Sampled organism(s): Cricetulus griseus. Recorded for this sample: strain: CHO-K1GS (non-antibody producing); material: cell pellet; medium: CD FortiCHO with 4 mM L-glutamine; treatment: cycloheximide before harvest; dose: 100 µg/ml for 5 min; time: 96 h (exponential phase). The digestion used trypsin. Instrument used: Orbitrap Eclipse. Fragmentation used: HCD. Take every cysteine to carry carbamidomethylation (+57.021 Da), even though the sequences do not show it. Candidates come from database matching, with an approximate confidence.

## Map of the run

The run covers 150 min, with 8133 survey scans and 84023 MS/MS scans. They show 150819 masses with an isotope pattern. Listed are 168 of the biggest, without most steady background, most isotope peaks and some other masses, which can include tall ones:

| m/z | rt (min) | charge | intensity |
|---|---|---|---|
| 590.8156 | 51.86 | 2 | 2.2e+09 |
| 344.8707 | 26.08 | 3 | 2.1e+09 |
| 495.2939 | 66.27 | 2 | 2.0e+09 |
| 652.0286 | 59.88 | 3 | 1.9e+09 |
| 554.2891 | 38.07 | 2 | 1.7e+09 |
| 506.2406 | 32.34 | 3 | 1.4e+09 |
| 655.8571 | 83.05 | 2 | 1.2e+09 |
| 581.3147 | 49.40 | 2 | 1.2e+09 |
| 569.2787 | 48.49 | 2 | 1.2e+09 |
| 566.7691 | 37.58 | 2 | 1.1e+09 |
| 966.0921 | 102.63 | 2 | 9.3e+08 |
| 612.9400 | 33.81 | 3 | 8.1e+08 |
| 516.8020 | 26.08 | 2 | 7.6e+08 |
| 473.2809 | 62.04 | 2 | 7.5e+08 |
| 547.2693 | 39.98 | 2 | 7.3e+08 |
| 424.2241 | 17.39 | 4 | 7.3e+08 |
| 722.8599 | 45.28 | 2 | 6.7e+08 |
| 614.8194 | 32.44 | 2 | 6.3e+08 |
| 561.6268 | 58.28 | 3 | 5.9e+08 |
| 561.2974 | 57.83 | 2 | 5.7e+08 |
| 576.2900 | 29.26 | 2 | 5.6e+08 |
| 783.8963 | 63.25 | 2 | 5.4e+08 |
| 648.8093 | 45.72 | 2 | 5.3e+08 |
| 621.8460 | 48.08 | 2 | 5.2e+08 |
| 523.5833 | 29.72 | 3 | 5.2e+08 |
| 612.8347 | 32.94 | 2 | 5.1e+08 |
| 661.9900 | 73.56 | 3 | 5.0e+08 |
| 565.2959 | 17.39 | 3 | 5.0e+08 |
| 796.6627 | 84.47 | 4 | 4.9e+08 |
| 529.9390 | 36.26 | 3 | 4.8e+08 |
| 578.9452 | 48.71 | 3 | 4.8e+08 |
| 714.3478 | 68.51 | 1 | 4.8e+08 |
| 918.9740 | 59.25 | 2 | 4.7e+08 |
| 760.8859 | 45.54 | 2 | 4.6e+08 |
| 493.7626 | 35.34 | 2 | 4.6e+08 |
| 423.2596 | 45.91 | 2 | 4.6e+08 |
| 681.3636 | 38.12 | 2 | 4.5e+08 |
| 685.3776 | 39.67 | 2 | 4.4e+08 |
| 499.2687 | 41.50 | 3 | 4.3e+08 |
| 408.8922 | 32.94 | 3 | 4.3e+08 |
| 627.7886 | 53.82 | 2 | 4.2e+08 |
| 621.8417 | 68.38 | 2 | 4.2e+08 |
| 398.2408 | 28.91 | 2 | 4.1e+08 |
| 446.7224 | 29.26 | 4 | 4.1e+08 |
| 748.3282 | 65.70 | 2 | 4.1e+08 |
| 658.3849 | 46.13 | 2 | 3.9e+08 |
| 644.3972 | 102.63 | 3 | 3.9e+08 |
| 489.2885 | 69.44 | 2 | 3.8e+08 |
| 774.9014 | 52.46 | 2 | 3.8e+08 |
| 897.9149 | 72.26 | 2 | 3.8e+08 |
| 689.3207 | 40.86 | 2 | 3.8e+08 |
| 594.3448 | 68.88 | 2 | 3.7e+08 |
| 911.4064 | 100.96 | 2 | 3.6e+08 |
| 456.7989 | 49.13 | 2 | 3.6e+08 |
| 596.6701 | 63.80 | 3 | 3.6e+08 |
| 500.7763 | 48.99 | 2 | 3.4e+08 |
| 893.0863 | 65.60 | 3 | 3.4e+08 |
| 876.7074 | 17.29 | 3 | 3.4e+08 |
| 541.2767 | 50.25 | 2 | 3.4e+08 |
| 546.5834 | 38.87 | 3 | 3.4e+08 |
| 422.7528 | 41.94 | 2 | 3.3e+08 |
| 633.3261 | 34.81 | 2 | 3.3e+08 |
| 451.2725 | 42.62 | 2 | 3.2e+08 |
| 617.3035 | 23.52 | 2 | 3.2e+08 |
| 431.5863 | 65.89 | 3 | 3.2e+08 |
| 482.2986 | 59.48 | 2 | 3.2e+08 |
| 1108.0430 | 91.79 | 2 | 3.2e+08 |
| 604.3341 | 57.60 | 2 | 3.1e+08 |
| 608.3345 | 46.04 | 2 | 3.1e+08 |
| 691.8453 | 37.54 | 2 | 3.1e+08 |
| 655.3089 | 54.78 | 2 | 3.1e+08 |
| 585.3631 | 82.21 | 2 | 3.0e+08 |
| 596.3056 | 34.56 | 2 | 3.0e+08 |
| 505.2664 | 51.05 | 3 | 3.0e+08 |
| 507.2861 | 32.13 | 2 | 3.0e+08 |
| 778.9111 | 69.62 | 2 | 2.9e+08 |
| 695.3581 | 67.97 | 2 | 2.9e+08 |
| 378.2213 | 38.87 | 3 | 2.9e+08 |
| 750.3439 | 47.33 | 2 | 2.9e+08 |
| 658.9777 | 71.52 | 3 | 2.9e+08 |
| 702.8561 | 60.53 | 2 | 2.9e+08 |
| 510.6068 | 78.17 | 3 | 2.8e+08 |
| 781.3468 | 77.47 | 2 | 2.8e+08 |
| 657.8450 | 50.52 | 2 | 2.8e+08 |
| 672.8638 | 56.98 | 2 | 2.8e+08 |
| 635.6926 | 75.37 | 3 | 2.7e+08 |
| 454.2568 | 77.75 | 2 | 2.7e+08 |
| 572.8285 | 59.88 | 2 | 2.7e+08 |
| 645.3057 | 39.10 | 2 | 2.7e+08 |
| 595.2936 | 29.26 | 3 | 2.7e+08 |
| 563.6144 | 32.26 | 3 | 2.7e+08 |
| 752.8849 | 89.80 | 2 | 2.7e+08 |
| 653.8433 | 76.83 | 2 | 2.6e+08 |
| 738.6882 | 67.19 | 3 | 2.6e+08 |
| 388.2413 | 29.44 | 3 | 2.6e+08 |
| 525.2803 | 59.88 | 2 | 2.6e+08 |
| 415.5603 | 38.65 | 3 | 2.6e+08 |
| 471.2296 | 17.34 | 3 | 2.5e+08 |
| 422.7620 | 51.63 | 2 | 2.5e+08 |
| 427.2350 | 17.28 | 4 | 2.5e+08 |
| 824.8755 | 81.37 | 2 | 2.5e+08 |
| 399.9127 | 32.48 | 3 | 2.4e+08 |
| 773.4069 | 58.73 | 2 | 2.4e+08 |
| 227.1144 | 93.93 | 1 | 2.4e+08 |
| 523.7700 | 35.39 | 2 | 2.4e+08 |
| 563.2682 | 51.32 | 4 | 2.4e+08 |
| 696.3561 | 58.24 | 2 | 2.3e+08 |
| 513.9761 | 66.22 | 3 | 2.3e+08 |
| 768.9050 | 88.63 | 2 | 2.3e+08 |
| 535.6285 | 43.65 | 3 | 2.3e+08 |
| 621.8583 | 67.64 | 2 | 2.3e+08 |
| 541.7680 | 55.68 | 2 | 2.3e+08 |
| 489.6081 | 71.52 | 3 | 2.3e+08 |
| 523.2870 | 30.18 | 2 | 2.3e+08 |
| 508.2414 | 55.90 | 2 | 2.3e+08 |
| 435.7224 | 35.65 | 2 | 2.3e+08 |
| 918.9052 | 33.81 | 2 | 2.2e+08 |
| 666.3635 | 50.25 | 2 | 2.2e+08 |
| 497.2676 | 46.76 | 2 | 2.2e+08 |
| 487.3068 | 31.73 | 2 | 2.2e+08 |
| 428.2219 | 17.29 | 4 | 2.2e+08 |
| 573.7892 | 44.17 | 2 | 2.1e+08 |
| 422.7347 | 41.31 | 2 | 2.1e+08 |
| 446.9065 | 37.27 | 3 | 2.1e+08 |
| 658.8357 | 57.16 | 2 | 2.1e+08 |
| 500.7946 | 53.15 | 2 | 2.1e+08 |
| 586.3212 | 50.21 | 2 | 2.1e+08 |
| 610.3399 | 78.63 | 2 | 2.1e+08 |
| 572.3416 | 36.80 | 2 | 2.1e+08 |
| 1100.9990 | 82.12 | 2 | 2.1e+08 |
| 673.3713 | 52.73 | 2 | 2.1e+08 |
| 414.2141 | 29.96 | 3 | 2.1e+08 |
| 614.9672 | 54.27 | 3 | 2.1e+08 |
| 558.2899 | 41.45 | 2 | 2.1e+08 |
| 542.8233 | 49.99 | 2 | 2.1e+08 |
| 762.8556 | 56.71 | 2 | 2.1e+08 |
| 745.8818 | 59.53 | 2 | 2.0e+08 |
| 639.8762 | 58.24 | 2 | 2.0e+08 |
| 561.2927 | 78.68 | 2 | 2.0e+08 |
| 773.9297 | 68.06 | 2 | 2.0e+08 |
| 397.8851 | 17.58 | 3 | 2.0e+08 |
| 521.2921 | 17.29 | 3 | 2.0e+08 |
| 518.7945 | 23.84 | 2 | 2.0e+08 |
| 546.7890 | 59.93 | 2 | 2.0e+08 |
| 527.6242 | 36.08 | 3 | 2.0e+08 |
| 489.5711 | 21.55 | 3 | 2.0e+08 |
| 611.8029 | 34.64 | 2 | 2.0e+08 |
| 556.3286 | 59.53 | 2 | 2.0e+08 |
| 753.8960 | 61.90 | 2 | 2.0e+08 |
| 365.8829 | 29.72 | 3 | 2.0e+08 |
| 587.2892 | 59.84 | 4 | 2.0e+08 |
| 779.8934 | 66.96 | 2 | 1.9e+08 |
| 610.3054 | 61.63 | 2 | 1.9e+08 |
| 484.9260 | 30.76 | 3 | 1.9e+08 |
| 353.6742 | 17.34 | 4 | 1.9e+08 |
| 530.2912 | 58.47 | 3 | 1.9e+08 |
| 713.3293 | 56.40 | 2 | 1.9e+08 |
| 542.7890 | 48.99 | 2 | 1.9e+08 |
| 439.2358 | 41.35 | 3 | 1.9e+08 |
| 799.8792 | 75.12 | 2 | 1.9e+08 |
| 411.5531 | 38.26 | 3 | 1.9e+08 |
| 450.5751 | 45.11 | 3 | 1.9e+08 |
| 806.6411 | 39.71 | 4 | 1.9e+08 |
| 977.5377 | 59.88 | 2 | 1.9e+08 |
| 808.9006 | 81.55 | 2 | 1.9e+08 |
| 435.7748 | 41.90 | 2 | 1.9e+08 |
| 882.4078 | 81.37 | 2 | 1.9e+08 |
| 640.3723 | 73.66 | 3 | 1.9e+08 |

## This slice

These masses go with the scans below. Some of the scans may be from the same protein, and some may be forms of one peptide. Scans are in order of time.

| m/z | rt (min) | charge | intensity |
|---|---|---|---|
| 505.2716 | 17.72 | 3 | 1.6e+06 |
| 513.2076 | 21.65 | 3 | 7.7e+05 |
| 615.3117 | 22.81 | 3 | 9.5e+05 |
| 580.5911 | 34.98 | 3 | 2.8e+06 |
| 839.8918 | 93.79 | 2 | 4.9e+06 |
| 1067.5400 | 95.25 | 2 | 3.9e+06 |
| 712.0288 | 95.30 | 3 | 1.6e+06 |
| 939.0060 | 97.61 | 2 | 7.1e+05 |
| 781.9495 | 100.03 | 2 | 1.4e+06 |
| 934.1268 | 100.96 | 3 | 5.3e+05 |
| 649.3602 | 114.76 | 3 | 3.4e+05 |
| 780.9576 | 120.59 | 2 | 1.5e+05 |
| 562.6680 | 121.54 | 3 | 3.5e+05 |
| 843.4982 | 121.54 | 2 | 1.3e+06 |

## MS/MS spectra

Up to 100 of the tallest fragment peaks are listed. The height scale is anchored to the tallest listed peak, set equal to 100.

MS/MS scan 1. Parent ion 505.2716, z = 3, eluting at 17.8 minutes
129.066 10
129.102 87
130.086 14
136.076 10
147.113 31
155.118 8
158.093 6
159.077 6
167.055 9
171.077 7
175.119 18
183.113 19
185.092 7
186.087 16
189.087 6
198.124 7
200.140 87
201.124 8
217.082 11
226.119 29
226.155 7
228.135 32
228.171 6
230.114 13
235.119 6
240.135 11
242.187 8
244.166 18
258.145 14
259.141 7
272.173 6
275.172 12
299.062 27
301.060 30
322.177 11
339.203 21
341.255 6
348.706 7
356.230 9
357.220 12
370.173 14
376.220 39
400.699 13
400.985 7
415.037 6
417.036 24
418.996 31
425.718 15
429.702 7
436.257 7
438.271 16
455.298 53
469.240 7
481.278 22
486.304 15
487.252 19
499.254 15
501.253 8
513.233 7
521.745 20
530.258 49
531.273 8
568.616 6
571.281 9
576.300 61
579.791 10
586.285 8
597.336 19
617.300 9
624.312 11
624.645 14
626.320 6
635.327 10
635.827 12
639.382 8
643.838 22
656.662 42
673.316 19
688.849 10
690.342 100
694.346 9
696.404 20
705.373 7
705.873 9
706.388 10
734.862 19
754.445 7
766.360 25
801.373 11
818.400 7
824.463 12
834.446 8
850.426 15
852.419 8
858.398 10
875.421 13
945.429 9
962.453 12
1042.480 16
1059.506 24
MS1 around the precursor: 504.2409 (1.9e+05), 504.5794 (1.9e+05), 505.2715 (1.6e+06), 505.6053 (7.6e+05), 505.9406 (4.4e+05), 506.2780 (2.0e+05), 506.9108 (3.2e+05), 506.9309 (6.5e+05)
Identified fragments: 147.113 is y1; 275.172 is y2; 376.220 is y3; 576.300 is y5; 690.342 is y6; 818.400 is y7; 875.421 is y8; 962.453 is y9; 1059.506 is y10; 530.258 is y10 2+; 579.791 is y11 2+; 643.838 is y12 2+; 228.135 is b2; 356.230 is b3; 455.298 is b4; 639.382 is b6; 696.404 is b7; 348.706 is b7 2+; 824.463 is b8; 129.102 is y1-H2O; 130.086 is y1-NH3; 258.145 is y2-NH3; 487.252 is y4-H2O; 673.316 is y6-NH3; 801.373 is y7-NH3; 400.699 is y7-H2O 2+; 858.398 is y8-NH3; 429.702 is y8-NH3 2+; 945.429 is y9-NH3; 1042.480 is y10-NH3; 521.745 is y10-NH3 2+; 571.281 is y11-NH3 2+; 635.327 is y12-NH3 2+; 339.203 is b3-NH3; 438.271 is b4-NH3; 200.140 is a2; 158.093 is int(GQ-CO); 185.092 is int(PS); 186.087 is int(GQ); 228.171 is int(KV); 230.114 is int(TQ); 242.187 is int(LK); 341.255 is int(LKV); 370.173 is int(PSGQ); 635.827 is y12-NH3 2+ 13C
Best candidate: NLKVPSGQNAETQK, confident
Protein: N-alpha-acetyltransferase 50 (I79_003540, G3H065)
Likely interfering peptide: KPPSAPQQPQPPAPHPQQQHPQNQAHR, 6+, precursor 505.26. Ions: 175.119 is y1; 226.155 is b2; 481.278 is b5; 706.388 is b7; 834.446 is b8; 850.426 is y7

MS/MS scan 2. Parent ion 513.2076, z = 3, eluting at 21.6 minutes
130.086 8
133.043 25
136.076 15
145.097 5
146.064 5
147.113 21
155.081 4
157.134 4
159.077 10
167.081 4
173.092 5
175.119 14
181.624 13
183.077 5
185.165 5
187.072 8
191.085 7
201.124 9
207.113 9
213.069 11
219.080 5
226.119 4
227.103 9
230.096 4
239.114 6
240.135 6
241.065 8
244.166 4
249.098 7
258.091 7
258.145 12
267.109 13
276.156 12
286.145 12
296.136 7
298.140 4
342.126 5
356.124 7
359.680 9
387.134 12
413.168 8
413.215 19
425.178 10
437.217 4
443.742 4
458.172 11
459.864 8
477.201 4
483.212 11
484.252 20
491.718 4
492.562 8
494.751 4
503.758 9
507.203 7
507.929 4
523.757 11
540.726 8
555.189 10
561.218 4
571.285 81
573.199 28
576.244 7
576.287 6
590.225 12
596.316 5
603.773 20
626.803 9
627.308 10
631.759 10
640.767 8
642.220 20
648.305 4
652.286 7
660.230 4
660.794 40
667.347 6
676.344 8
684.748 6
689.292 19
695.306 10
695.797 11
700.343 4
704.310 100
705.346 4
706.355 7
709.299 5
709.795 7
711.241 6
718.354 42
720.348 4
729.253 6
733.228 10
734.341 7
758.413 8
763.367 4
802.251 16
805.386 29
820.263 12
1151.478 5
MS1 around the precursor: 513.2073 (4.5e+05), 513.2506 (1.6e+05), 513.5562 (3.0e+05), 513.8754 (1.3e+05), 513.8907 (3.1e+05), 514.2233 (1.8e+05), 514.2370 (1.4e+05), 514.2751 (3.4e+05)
Identified fragments: 147.113 is y1; 276.156 is y2; 413.215 is y3; 207.113 is y3 2+; 484.252 is y4; 571.285 is y5; 286.145 is y5 2+; 718.354 is y6; 359.680 is y6 2+; 805.386 is y7; 483.212 is y8 2+; 540.726 is y9 2+; 1151.478 is y10; 576.244 is y10 2+; 640.767 is y11 2+; 689.292 is y12 2+; 459.864 is y12 3+; 258.091 is b2; 387.134 is b3; 458.172 is b4; 573.199 is b5; 733.228 is b6; 820.263 is b7; 130.086 is y1-NH3; 258.145 is y2-H2O; 700.343 is y6-H2O; 631.759 is y11-H2O 2+; 555.189 is b5-H2O; 802.251 is b7-H2O; 133.043 is a1; 230.096 is a2; 507.203 is prec-H2O 3+; 159.077 is int(SA); 187.072 is int(AD); 227.103 is int(PE); 239.114 is int(HE-CO); 249.098 is int(HE-H2O); 267.109 is int(HE); 296.136 is int(SAH); 298.140 is int(PEA); 413.168 is int(PEAD); 425.178 is int(SAHE); 660.230 is int(PEADCS)
Best candidate: CPEADCSFSAHEK, confident
Protein: Nuclear FMR1 interacting protein 1 (Nufip1, A0A8C2QGD5)

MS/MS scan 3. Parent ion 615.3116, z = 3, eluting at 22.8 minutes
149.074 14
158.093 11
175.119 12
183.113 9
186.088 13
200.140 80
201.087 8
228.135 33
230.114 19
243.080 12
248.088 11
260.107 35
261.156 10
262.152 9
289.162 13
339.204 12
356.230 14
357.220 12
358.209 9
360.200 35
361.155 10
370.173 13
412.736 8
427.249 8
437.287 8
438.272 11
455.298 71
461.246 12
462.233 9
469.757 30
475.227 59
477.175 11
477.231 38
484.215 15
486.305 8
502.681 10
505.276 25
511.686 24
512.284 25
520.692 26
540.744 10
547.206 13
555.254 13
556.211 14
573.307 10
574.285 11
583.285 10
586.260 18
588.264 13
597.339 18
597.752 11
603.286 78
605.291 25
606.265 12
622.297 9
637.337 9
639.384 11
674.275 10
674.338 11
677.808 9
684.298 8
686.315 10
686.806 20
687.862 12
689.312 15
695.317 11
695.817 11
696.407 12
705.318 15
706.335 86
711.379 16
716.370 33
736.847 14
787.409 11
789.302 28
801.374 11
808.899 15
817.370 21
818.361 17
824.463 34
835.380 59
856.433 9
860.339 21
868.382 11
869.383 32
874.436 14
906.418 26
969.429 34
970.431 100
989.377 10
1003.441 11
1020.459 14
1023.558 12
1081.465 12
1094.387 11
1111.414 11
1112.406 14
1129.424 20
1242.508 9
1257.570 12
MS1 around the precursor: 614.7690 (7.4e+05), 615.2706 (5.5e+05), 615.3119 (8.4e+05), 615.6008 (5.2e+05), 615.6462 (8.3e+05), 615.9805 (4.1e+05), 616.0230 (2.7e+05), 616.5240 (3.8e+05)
Compared with scan 1, the neutral mass is about 330.12 Da heavier. Shared peaks include scan 1's b2, b3, b4, b6, b7 and b8. Moved by the same mass: scan 1's y1 to 477.231 (y4 here), y2 to 605.291 (y5 here), y3 to 706.335 (y6 here), y5 to 906.418 (y8 here), y6 to 1020.459 (y9 here).
Identified fragments: 248.088 is y2; 477.231 is y4; 605.291 is y5; 706.335 is y6; 835.380 is y7; 906.418 is y8; 1020.459 is y9; 695.317 is y13 2+; 808.899 is y15 2+; 228.135 is b2; 356.230 is b3; 455.298 is b4; 639.384 is b6; 696.407 is b7; 824.463 is b8; 412.736 is b8 2+; 469.757 is b9 2+; 505.276 is b10 2+; 856.433 is b16 2+; 230.114 is y4-H2O 2+; 588.264 is y5-NH3; 689.312 is y6-NH3; 817.370 is y7-H2O; 818.361 is y7-NH3; 1003.441 is y9-NH3; 686.315 is y13-H2O 2+; 686.806 is y13-NH3 2+; 339.204 is b3-NH3; 437.287 is b4-H2O; 438.272 is b4-NH3; 461.246 is b9-NH3 2+; 200.140 is a2; 358.209 is int(TQK); 370.173 is int(PSGQ); 484.215 is int(PSGQN); 555.254 is int(PSGQNA); 695.817 is y13 2+ 13C
Best candidate: NLKVPSGQNAETQKTDN, confident
Protein: N-alpha-acetyltransferase 50 (I79_003540, G3H065)
Likely interfering peptide: MQTYQDAESR, 2+, precursor 614.77. Ions: 175.119 is y1; 260.107 is b2; 262.152 is y2; 361.155 is b3; 462.233 is y4; 705.318 is y6; 868.382 is y7; 969.429 is y8

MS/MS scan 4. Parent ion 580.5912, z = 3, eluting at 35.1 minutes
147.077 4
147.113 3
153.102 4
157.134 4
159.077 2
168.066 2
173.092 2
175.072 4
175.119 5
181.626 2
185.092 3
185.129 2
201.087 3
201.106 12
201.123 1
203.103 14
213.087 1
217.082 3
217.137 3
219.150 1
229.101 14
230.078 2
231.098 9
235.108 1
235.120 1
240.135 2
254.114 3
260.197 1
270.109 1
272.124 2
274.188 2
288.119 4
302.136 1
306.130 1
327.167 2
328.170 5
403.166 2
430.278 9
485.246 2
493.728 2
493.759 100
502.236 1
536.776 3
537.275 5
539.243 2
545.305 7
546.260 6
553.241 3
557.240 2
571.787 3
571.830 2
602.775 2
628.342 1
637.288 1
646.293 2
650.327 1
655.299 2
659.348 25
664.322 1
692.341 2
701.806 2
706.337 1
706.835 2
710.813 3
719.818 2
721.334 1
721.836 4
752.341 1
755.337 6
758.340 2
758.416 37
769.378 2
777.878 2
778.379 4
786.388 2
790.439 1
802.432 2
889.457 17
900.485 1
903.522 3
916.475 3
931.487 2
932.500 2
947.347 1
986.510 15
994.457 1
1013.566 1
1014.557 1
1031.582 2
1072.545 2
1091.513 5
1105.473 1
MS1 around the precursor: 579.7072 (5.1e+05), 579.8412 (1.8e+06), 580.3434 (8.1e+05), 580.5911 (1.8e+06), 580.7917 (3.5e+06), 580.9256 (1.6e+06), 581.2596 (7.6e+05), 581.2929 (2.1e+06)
Identified fragments: 306.130 is y3; 758.340 is y7; 994.457 is y9; 1091.513 is y10; 546.260 is y10 2+; 655.299 is y12 2+; 719.818 is y13 2+; 755.337 is y14 2+; 231.098 is b2; 302.136 is b3; 201.087 is y2-H2O; 288.119 is y3-H2O; 602.775 is y11-H2O 2+; 646.293 is y12-H2O 2+; 710.813 is y13-H2O 2+; 213.087 is b2-H2O; 203.103 is a2
Best candidate: TEAESMPHVSEHVSEA, probable
Protein: Nuclear FMR1 interacting protein 1 (Nufip1, A0A8C2QGD5)
Likely interfering peptide: SSPMVNDGVVR, 2+, precursor 580.79. Ions: 175.072 is b2; 175.119 is y1; 272.124 is b3; 274.188 is y2; 403.166 is b4; 430.278 is y4; 502.236 is b5; 545.305 is y5; 659.348 is y6; 758.416 is y7; 889.457 is y8; 986.510 is y9

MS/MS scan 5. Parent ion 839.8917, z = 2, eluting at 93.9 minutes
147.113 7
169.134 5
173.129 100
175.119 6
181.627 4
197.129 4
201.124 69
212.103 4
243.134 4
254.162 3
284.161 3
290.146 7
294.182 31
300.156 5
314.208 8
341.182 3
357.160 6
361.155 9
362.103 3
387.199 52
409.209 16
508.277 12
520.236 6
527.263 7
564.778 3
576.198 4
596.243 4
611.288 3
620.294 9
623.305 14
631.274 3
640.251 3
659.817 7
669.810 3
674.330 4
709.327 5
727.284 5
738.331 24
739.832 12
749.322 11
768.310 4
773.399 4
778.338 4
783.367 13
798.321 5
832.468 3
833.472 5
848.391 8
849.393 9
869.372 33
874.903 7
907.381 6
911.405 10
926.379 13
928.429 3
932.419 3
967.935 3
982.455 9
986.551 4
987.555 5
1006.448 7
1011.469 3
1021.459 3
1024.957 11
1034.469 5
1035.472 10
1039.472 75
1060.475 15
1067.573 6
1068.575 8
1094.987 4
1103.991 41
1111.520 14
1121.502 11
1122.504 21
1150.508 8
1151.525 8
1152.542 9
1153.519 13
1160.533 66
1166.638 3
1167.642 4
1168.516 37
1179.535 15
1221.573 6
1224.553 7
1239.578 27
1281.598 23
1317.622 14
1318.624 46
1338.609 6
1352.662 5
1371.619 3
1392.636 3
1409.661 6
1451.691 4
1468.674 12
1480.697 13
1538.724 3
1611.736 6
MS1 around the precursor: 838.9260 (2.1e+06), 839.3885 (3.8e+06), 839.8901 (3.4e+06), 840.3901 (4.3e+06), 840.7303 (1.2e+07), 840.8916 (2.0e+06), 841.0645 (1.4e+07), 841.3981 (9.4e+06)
Identified fragments: 175.119 is y1; 290.146 is y2; 749.322 is y6; 848.391 is y7; 1034.469 is y8; 1121.502 is y9; 1317.622 is y11; 201.124 is b2; 361.155 is b3; 173.129 is a2; 849.393 is y7 13C; 1035.472 is y8 13C; 1122.504 is y9 13C; 1318.624 is y11 13C
Best candidate: SLCPVSWVSAWDDR with an M+1 precursor, unlikely; or ERTLDYYGLYDDR, unlikely
Another sequence also explains some of the peaks.
Protein: Cytochrome c oxidase subunit (A0A8C2QIW9), if the peptide is right
Likely interfering peptide: TVLSANADHMAQIEGLMDDVDFK, 3+, precursor 840.73. Ions: 147.113 is y1; 294.182 is y2; 314.208 is b3; 409.209 is y3; 508.277 is y4; 623.305 is y5; 738.331 is y6; 869.372 is y7; 982.455 is y8; 1039.472 is y9; 1111.520 is b11; 1168.516 is y10; 1239.578 is b12; 1281.598 is y11; 1352.662 is b13; 1409.661 is y12; 1480.697 is y13; 1538.724 is b15; 1611.736 is y14

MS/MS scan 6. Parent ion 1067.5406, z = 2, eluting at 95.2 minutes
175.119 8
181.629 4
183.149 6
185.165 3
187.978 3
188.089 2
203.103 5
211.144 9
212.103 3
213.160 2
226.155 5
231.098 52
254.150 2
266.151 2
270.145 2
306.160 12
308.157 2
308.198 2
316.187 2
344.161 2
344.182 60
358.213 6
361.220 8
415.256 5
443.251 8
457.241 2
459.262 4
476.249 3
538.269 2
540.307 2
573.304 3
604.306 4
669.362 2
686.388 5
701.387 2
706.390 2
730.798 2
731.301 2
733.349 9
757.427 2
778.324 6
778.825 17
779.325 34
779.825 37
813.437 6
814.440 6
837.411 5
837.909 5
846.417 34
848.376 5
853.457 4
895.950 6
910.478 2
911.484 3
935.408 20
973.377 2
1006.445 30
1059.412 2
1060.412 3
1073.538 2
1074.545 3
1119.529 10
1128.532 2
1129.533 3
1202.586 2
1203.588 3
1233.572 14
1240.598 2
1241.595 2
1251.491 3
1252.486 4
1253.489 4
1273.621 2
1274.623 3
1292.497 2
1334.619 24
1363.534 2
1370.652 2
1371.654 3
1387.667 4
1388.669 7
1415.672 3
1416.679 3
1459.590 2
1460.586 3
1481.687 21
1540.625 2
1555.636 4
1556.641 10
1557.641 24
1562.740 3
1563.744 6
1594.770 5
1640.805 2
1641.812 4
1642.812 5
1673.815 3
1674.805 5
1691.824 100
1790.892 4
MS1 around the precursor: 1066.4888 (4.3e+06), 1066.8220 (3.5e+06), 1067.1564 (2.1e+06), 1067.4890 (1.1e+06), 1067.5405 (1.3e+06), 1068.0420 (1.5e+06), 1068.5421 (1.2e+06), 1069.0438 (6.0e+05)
Identified fragments: 175.119 is y1; 361.220 is y3; 476.249 is y4; 604.306 is y5; 733.349 is y6; 848.376 is y7; 935.408 is y8; 1006.445 is y9; 1119.529 is y10; 1233.572 is y11; 1334.619 is y12; 1481.687 is y13; 1594.770 is y14; 1691.824 is y15; 846.417 is y15 2+; 1790.892 is y16; 895.950 is y16 2+; 231.098 is b2; 344.182 is b3; 443.251 is b4; 540.307 is b5; 1673.815 is y15-H2O; 1674.805 is y15-NH3; 837.411 is y15-H2O 2+; 837.909 is y15-NH3 2+; 1640.805 is b15-H2O; 1641.812 is b15-NH3; 203.103 is a2; 316.187 is a3; 415.256 is a4; 183.149 is int(PL-CO); 185.165 is int(IV-CO); 211.144 is int(PL); 213.160 is int(IV); 358.213 is int(PLF); 459.262 is int(PLFT); 573.304 is int(PLFTN); 686.388 is int(PLFTNL); 1642.812 is b15-NH3 13C
Best candidate: TEIVPLFTNLASDEQDSVR, confident
Protein: Protein phosphatase 2, regulatory subunit A, beta (Ppp2r1b, G3H2G5)

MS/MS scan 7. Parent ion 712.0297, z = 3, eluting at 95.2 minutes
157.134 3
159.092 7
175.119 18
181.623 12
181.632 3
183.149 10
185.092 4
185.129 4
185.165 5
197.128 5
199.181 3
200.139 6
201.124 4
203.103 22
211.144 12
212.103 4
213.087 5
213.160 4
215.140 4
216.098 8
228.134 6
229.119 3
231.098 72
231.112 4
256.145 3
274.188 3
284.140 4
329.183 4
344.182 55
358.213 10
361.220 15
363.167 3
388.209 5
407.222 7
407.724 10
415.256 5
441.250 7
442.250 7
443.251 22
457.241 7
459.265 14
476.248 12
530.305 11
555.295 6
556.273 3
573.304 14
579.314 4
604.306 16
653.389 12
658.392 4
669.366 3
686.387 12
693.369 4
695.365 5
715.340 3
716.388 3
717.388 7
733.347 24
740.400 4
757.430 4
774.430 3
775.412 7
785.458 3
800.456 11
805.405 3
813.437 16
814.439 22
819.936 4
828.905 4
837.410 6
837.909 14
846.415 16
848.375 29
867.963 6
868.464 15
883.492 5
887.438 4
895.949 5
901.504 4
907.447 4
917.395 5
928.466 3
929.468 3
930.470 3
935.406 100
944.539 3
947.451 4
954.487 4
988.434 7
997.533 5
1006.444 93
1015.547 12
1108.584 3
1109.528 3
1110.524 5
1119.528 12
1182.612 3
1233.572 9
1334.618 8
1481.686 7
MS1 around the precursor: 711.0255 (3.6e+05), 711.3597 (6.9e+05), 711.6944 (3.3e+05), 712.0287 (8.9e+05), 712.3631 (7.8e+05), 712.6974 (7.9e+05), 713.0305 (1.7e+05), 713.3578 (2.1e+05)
The same neutral mass as scan 6, at another charge and at about the same time. The peaks in common include that scan's y8, y9, y10, y11, y12, y13, y15 2+ and y16 2+.
Identified fragments: 175.119 is y1; 274.188 is y2; 361.220 is y3; 476.248 is y4; 604.306 is y5; 733.347 is y6; 848.375 is y7; 935.406 is y8; 1006.444 is y9; 1119.528 is y10; 1233.572 is y11; 1334.618 is y12; 1481.686 is y13; 846.415 is y15 2+; 895.949 is y16 2+; 231.098 is b2; 344.182 is b3; 443.251 is b4; 653.389 is b6; 800.456 is b7; 901.504 is b8; 1015.547 is b9; 715.340 is y6-H2O; 917.395 is y8-H2O; 988.434 is y9-H2O; 837.410 is y15-H2O 2+; 837.909 is y15-NH3 2+; 887.438 is y16-NH3 2+; 213.087 is b2-H2O; 883.492 is b8-H2O; 997.533 is b9-H2O; 203.103 is a2; 415.256 is a4; 157.134 is int(LA-CO); 183.149 is int(PL-CO); 185.129 is int(LA); 185.165 is int(IV-CO); 197.128 is int(VP); 200.139 is int(NL-CO); 211.144 is int(PL); 213.160 is int(IV); 216.098 is int(TN); 228.134 is int(NL); 329.183 is int(TNL); 358.213 is int(PLF); 363.167 is int(FTN); 573.304 is int(PLFTN); 686.387 is int(PLFTNL)
Best candidate: TEIVPLFTNLASDEQDSVR, confident
Protein: Protein phosphatase 2, regulatory subunit A, beta (Ppp2r1b, G3H2G5)

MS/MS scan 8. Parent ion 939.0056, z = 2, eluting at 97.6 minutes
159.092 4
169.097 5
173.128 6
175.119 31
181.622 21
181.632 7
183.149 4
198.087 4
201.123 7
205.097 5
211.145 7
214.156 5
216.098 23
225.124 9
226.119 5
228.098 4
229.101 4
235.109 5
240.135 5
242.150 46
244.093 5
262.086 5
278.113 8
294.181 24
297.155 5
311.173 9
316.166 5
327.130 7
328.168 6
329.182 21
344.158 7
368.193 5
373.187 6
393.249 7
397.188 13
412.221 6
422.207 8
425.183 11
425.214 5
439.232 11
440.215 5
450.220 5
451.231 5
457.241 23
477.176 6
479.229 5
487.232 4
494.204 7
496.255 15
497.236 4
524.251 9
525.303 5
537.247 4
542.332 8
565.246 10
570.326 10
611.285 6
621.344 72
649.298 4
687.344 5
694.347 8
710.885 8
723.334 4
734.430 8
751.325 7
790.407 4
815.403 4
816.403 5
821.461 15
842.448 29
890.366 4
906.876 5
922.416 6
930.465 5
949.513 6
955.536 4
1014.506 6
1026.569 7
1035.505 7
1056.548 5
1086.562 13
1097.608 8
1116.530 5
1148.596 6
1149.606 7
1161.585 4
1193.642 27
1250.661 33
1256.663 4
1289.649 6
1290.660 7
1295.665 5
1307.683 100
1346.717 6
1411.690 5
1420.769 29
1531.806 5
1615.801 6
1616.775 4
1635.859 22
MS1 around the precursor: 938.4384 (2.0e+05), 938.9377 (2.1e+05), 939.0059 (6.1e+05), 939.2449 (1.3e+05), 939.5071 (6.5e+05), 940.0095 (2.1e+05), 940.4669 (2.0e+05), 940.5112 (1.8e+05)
Identified fragments: 294.181 is y2; 393.249 is y3; 621.344 is y5; 734.430 is y6; 821.461 is y7; 949.513 is y8; 1193.642 is y10; 1250.661 is y11; 1307.683 is y12; 1420.769 is y13; 710.885 is y13 2+; 1635.859 is y15; 242.150 is b2; 329.182 is b3; 457.241 is b4; 570.326 is b5; 1056.548 is b10; 1256.663 is b12; 1290.660 is y12-NH3; 1531.806 is y14-NH3; 225.124 is b2-NH3; 311.173 is b3-H2O; 439.232 is b4-H2O; 440.215 is b4-NH3; 214.156 is a2; 542.332 is a5; 173.128 is int(SL-CO); 183.149 is int(LP-CO); 198.087 is int(QS-H2O); 201.123 is int(SL); 211.145 is int(LP); 216.098 is int(QS); 229.101 is int(PM); 328.168 is int(PMV); 344.158 is int(QSQ); 373.187 is int(PFQ)
Best candidate: IQSQIGGPFQSLPMVFK, confident
Protein: Solute carrier family 25, member 51 (A0A8C2MGE5)
Likely interfering peptide: TCGFDFGGNIIMLSTDK, 2+, precursor 938.44. Ions: 262.086 is b2; 450.220 is y4; 694.347 is y6; 1148.596 is y11; 1295.665 is y12

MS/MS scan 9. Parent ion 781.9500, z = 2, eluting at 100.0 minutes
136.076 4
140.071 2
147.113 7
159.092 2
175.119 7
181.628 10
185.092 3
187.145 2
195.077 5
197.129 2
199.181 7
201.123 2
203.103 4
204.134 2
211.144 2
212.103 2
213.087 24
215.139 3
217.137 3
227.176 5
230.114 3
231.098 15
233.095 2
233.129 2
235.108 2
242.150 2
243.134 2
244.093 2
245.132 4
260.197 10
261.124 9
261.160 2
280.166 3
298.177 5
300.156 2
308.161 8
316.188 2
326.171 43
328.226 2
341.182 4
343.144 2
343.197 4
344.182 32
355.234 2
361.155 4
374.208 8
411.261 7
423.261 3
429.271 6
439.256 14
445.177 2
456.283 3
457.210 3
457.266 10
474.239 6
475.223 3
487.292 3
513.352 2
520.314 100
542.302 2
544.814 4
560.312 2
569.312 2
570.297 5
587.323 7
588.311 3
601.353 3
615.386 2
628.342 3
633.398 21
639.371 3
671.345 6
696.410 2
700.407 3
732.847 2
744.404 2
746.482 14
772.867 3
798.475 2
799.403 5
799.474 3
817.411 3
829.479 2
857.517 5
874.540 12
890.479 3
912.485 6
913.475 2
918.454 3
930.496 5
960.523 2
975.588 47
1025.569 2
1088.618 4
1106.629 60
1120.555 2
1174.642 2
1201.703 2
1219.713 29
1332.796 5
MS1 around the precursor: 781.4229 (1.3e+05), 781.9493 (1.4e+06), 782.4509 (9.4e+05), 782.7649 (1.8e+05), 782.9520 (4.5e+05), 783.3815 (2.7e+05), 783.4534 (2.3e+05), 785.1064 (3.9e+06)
Identified fragments: 147.113 is y1; 260.197 is y2; 423.261 is y3; 520.314 is y4; 633.398 is y5; 746.482 is y6; 874.540 is y7; 975.588 is y8; 1106.629 is y9; 1219.713 is y10; 1332.796 is y11; 231.098 is b2; 344.182 is b3; 457.266 is b4; 588.311 is b5; 817.411 is b7; 930.496 is b8; 857.517 is y7-NH3; 1088.618 is y9-H2O; 544.814 is y9-H2O 2+; 1201.703 is y10-H2O; 601.353 is y10-H2O 2+; 213.087 is b2-H2O; 326.171 is b3-H2O; 439.256 is b4-H2O; 570.297 is b5-H2O; 671.345 is b6-H2O; 799.403 is b7-H2O; 912.485 is b8-H2O; 913.475 is b8-NH3; 1025.569 is b9-H2O; 203.103 is a2; 316.188 is a3; 429.271 is a4; 560.312 is a5; 187.145 is int(TI-CO); 197.129 is int(TI-H2O); 199.181 is int(II-CO); 211.144 is int(LP); 212.103 is int(TQ-H2O); 215.139 is int(TI); 217.137 is int(IM-CO); 227.176 is int(II); 230.114 is int(TQ); 233.095 is int(MT); 233.129 is int(PY-CO); 242.150 is int(QI); 245.132 is int(IM); 261.124 is int(PY); 328.226 is int(TII); 343.144 is int(MTQ-H2O); 343.197 is int(TQI); 355.234 is int(QIL); 361.155 is int(MTQ); 374.208 is int(LPY); 456.283 is int(TQIL); 474.239 is int(IMTQ); 487.292 is int(ILPY); 136.076 is imm Y
Best candidate: ETIIMTQILPYIK, confident
Protein: Protein phosphatase 2, regulatory subunit A, beta (Ppp2r1b, G3H2G5)

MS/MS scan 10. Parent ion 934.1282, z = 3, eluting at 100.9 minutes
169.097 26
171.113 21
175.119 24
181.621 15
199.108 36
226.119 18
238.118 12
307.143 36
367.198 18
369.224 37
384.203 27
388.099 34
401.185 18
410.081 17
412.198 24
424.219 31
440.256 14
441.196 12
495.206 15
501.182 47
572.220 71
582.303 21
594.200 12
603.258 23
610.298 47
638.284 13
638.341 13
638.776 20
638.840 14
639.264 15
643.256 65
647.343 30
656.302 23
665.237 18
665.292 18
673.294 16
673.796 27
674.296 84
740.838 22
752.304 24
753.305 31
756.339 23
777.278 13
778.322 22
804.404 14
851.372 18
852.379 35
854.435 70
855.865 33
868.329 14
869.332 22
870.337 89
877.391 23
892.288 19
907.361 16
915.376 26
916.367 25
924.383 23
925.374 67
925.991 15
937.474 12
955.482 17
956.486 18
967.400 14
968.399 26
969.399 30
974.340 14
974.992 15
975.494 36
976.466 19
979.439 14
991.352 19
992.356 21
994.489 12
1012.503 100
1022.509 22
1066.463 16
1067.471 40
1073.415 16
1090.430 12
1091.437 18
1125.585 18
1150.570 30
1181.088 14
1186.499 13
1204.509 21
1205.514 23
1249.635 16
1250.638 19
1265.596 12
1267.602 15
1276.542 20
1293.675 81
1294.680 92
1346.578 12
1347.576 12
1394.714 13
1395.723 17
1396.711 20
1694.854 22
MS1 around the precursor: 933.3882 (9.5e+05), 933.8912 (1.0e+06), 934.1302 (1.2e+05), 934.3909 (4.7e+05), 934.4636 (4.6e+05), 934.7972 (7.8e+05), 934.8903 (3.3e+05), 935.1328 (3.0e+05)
Identified fragments: 175.119 is y1; 369.224 is y3; 440.256 is y4; 854.435 is y8; 955.482 is y9; 1012.503 is y10; 1125.585 is y11; 1293.675 is y13; 647.343 is y13 2+; 1394.714 is y14; 974.992 is y20 2+; 441.196 is b4; 852.379 is b8; 937.474 is y9-H2O; 994.489 is y10-H2O; 638.341 is y13-H2O 2+; 638.840 is y13-H2O 2+ 13C; 956.486 is y9 13C; 1294.680 is y13 13C; 1395.723 is y14 13C
Best candidate: [Acetyl]-AEPTPAGWPSAPAMTPALGTPSETAPPR, probable
Protein: Nuclear FMR1 interacting protein 1 (Nufip1, A0A8C2QGD5)

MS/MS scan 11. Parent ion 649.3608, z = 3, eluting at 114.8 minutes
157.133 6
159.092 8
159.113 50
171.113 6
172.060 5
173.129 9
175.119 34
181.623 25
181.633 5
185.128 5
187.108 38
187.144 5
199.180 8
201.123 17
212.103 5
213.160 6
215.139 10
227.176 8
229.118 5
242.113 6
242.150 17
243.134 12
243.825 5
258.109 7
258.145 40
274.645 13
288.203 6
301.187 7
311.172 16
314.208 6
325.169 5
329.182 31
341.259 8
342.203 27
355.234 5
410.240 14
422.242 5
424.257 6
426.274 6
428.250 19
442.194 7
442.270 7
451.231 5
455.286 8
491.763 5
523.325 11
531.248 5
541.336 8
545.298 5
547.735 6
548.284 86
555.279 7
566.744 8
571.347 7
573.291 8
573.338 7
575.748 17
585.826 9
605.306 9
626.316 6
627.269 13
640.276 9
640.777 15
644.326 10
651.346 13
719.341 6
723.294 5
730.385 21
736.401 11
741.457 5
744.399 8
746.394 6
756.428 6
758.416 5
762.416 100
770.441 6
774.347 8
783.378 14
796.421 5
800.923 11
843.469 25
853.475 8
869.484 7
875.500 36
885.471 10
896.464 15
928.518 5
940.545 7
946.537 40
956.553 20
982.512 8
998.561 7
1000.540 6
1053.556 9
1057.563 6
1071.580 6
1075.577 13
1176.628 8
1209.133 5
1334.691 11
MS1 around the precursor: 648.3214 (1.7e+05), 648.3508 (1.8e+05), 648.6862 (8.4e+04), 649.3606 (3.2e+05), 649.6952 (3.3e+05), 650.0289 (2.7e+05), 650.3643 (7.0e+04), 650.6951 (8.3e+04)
Identified fragments: 175.119 is y1; 451.231 is y3; 548.284 is y4; 274.645 is y4 2+; 325.169 is y5 2+; 762.416 is y6; 875.500 is y7; 946.537 is y8; 1075.577 is y9; 1176.628 is y10; 1334.691 is y12; 187.108 is b2; 258.145 is b3; 329.182 is b4; 428.250 is b5; 541.336 is b6; 770.441 is b9; 1000.540 is b11; 744.399 is y6-H2O; 928.518 is y8-H2O; 1057.563 is y9-H2O; 311.172 is b4-H2O; 410.240 is b5-H2O; 523.325 is b6-H2O; 853.475 is b10-H2O; 1053.556 is b12-H2O; 159.113 is a2; 301.187 is a4; 157.133 is int(LA-CO); 171.113 is int(VA); 185.128 is int(LA); 187.144 is int(LT-CO); 199.180 is int(IL-CO); 213.160 is int(VL); 215.139 is int(LT); 227.176 is int(IL); 242.150 is int(VAA); 355.234 is int(AAVL)
Best candidate: SVAAVLAGTTEAILTPFER, confident
Protein: Solute carrier family 25, member 51 (A0A8C2MGE5)

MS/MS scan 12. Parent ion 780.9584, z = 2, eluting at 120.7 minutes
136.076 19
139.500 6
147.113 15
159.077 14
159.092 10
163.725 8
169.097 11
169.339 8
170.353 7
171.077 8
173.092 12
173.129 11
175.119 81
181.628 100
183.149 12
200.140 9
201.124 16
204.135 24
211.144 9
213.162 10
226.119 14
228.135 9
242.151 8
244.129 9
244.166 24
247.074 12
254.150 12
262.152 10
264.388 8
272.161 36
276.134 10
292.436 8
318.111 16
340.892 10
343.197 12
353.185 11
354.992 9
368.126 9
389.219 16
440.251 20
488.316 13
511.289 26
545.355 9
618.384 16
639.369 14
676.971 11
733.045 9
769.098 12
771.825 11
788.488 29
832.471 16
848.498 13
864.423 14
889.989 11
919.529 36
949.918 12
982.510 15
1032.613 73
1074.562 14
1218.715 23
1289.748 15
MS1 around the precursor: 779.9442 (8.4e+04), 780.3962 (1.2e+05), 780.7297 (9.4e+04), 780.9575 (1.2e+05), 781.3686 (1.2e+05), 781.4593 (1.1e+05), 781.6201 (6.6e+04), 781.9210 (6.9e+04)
Identified fragments: 147.113 is y1; 204.135 is y2; 618.384 is y6; 788.488 is y8; 919.529 is y9; 1032.613 is y10; 1218.715 is y12; 1289.748 is y13; 159.077 is b2; 272.161 is b3; 343.197 is b4; 254.150 is b3-H2O; 511.289 is b6-H2O; 244.166 is a3
Best candidate: SALASVIMGLSTILGK, confident
Protein: Protein phosphatase 2, regulatory subunit A, beta (Ppp2r1b, G3H2G5)

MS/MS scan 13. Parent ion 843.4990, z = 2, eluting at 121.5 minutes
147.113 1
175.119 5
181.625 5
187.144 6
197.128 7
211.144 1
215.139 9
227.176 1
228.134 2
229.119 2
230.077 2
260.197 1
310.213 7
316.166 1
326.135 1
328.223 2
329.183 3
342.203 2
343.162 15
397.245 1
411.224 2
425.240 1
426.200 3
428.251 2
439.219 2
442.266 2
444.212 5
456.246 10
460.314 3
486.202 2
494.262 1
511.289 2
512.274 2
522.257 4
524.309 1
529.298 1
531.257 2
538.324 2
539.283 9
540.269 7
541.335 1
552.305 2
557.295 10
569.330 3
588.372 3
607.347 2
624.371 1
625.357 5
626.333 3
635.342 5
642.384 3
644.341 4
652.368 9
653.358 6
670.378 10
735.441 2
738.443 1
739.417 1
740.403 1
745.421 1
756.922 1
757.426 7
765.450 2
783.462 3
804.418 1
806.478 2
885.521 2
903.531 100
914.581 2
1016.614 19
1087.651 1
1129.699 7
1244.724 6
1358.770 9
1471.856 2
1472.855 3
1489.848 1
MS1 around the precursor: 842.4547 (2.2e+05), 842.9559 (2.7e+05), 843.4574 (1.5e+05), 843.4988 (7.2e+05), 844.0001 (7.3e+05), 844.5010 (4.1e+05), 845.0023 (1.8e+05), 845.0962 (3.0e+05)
Identified fragments: 147.113 is y1; 260.197 is y2; 460.314 is y4; 588.372 is y5; 735.441 is y6; 806.478 is y7; 903.531 is y8; 1016.614 is y9; 1129.699 is y10; 1244.724 is y11; 1358.770 is y12; 1471.856 is y13; 215.139 is b2; 328.223 is b3; 442.266 is b4; 557.295 is b5; 670.378 is b6; 783.462 is b7; 885.521 is y8-H2O; 197.128 is b2-H2O; 310.213 is b3-H2O; 425.240 is b4-NH3; 539.283 is b5-H2O; 540.269 is b5-NH3; 652.368 is b6-H2O; 765.450 is b7-H2O; 187.144 is a2; 529.298 is a5; 642.384 is a6; 211.144 is int(IP); 227.176 is int(LI); 228.134 is int(LN); 229.119 is int(DL); 230.077 is int(ND); 316.166 is int(PAF); 329.183 is int(TLN); 342.203 is int(DLI); 343.162 is int(LND); 444.212 is int(TLND); 456.246 is int(LNDL); 531.257 is int(PAFQS); 644.341 is int(PAFQSL); 1472.855 is y13 13C
Best candidate: ITLNDLIPAFQSLLK, confident
Protein: Protein phosphatase 2, regulatory subunit A, beta (Ppp2r1b, G3H2G5)

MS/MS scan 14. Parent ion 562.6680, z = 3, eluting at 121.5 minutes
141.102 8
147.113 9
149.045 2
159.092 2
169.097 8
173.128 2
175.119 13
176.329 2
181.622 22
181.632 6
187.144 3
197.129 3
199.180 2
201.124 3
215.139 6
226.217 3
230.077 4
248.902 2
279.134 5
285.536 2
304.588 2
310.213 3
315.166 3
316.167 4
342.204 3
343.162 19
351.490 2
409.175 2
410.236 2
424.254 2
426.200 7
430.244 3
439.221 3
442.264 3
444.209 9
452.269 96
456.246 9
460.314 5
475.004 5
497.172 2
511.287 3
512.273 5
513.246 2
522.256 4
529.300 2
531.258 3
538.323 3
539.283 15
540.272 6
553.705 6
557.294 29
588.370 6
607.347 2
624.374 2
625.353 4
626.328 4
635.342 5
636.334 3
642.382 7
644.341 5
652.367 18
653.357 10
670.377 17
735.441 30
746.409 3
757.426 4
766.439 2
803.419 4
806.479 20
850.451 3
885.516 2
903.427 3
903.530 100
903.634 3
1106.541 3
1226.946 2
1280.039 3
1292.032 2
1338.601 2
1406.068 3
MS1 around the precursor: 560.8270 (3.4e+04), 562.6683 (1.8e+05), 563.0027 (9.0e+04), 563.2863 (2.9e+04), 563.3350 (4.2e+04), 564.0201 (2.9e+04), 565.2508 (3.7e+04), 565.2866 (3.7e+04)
The same neutral mass as scan 13, in a different charge state and at about the same time. Recurring here: that scan's b5, b6, y1, y4, y5, y6, y7 and y8.
Identified fragments: 147.113 is y1; 187.144 is y3 2+; 460.314 is y4; 588.370 is y5; 735.441 is y6; 806.479 is y7; 903.530 is y8; 452.269 is y8 2+; 215.139 is b2; 442.264 is b4; 557.294 is b5; 670.377 is b6; 885.516 is y8-H2O; 197.129 is b2-H2O; 310.213 is b3-H2O; 424.254 is b4-H2O; 539.283 is b5-H2O; 540.272 is b5-NH3; 652.367 is b6-H2O; 653.357 is b6-NH3; 766.439 is b7-NH3; 529.300 is a5; 642.382 is a6; 141.102 is int(PA-CO); 169.097 is int(PA); 173.128 is int(SL-CO); 201.124 is int(SL); 230.077 is int(ND); 316.167 is int(PAF); 342.204 is int(DLI); 343.162 is int(LND); 444.209 is int(TLND); 456.246 is int(LNDL); 531.258 is int(PAFQS); 644.341 is int(PAFQSL)
Best candidate: ITLNDLIPAFQSLLK, confident
Protein: Protein phosphatase 2, regulatory subunit A, beta (Ppp2r1b, G3H2G5)

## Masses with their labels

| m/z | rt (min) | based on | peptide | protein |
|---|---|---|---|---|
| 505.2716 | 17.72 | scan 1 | NLKVPSGQNAETQK | N-alpha-acetyltransferase 50 (G3H065) |
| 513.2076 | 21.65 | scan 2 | CPEADCSFSAHEK | Nufip1 |
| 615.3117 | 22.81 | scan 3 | NLKVPSGQNAETQKTDN | N-alpha-acetyltransferase 50 (G3H065) |
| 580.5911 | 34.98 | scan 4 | TEAESMPHVSEHVSEA | Nufip1 |
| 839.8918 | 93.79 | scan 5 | SLCPVSWVSAWDDR with an M+1 precursor (only a guess) | Cytochrome c oxidase subunit (A0A8C2QIW9), if the peptide is right |
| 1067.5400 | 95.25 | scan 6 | TEIVPLFTNLASDEQDSVR | Ppp2r1b |
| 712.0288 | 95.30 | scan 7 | TEIVPLFTNLASDEQDSVR | Ppp2r1b |
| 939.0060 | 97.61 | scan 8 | IQSQIGGPFQSLPMVFK | Solute carrier family 25, member 51 (A0A8C2MGE5) |
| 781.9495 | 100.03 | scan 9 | ETIIMTQILPYIK | Ppp2r1b |
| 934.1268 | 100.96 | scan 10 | [Acetyl]-AEPTPAGWPSAPAMTPALGTPSETAPPR | Nufip1 |
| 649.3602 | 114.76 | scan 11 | SVAAVLAGTTEAILTPFER | Solute carrier family 25, member 51 (A0A8C2MGE5) |
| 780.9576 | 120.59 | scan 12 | SALASVIMGLSTILGK | Ppp2r1b |
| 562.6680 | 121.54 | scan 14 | ITLNDLIPAFQSLLK | Ppp2r1b |
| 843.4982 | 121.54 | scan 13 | ITLNDLIPAFQSLLK | Ppp2r1b |

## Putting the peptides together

- Scans 1 and 3: 2 peptides of N-alpha-acetyltransferase 50 (I79_003540, G3H065). These scans cover residues 200-216 of its 216 residues.
- Scans 2, 4 and 10: 3 peptides of Nuclear FMR1 interacting protein 1 (Nufip1, A0A8C2QGD5). These scans cover residues 2-29, 193-205 and 482-497 of its 497 residues.
- Scans 6, 7, 9, 12, 13 and 14: 4 peptides of Protein phosphatase 2, regulatory subunit A, beta (Ppp2r1b, G3H2G5). These scans cover residues 215-233, 290-304, 331-343 and 355-370 of its 601 residues.
- Scans 8 and 11: 2 peptides of Solute carrier family 25, member 51 (A0A8C2MGE5). These scans cover residues 134-152 and 251-267 of its 309 residues.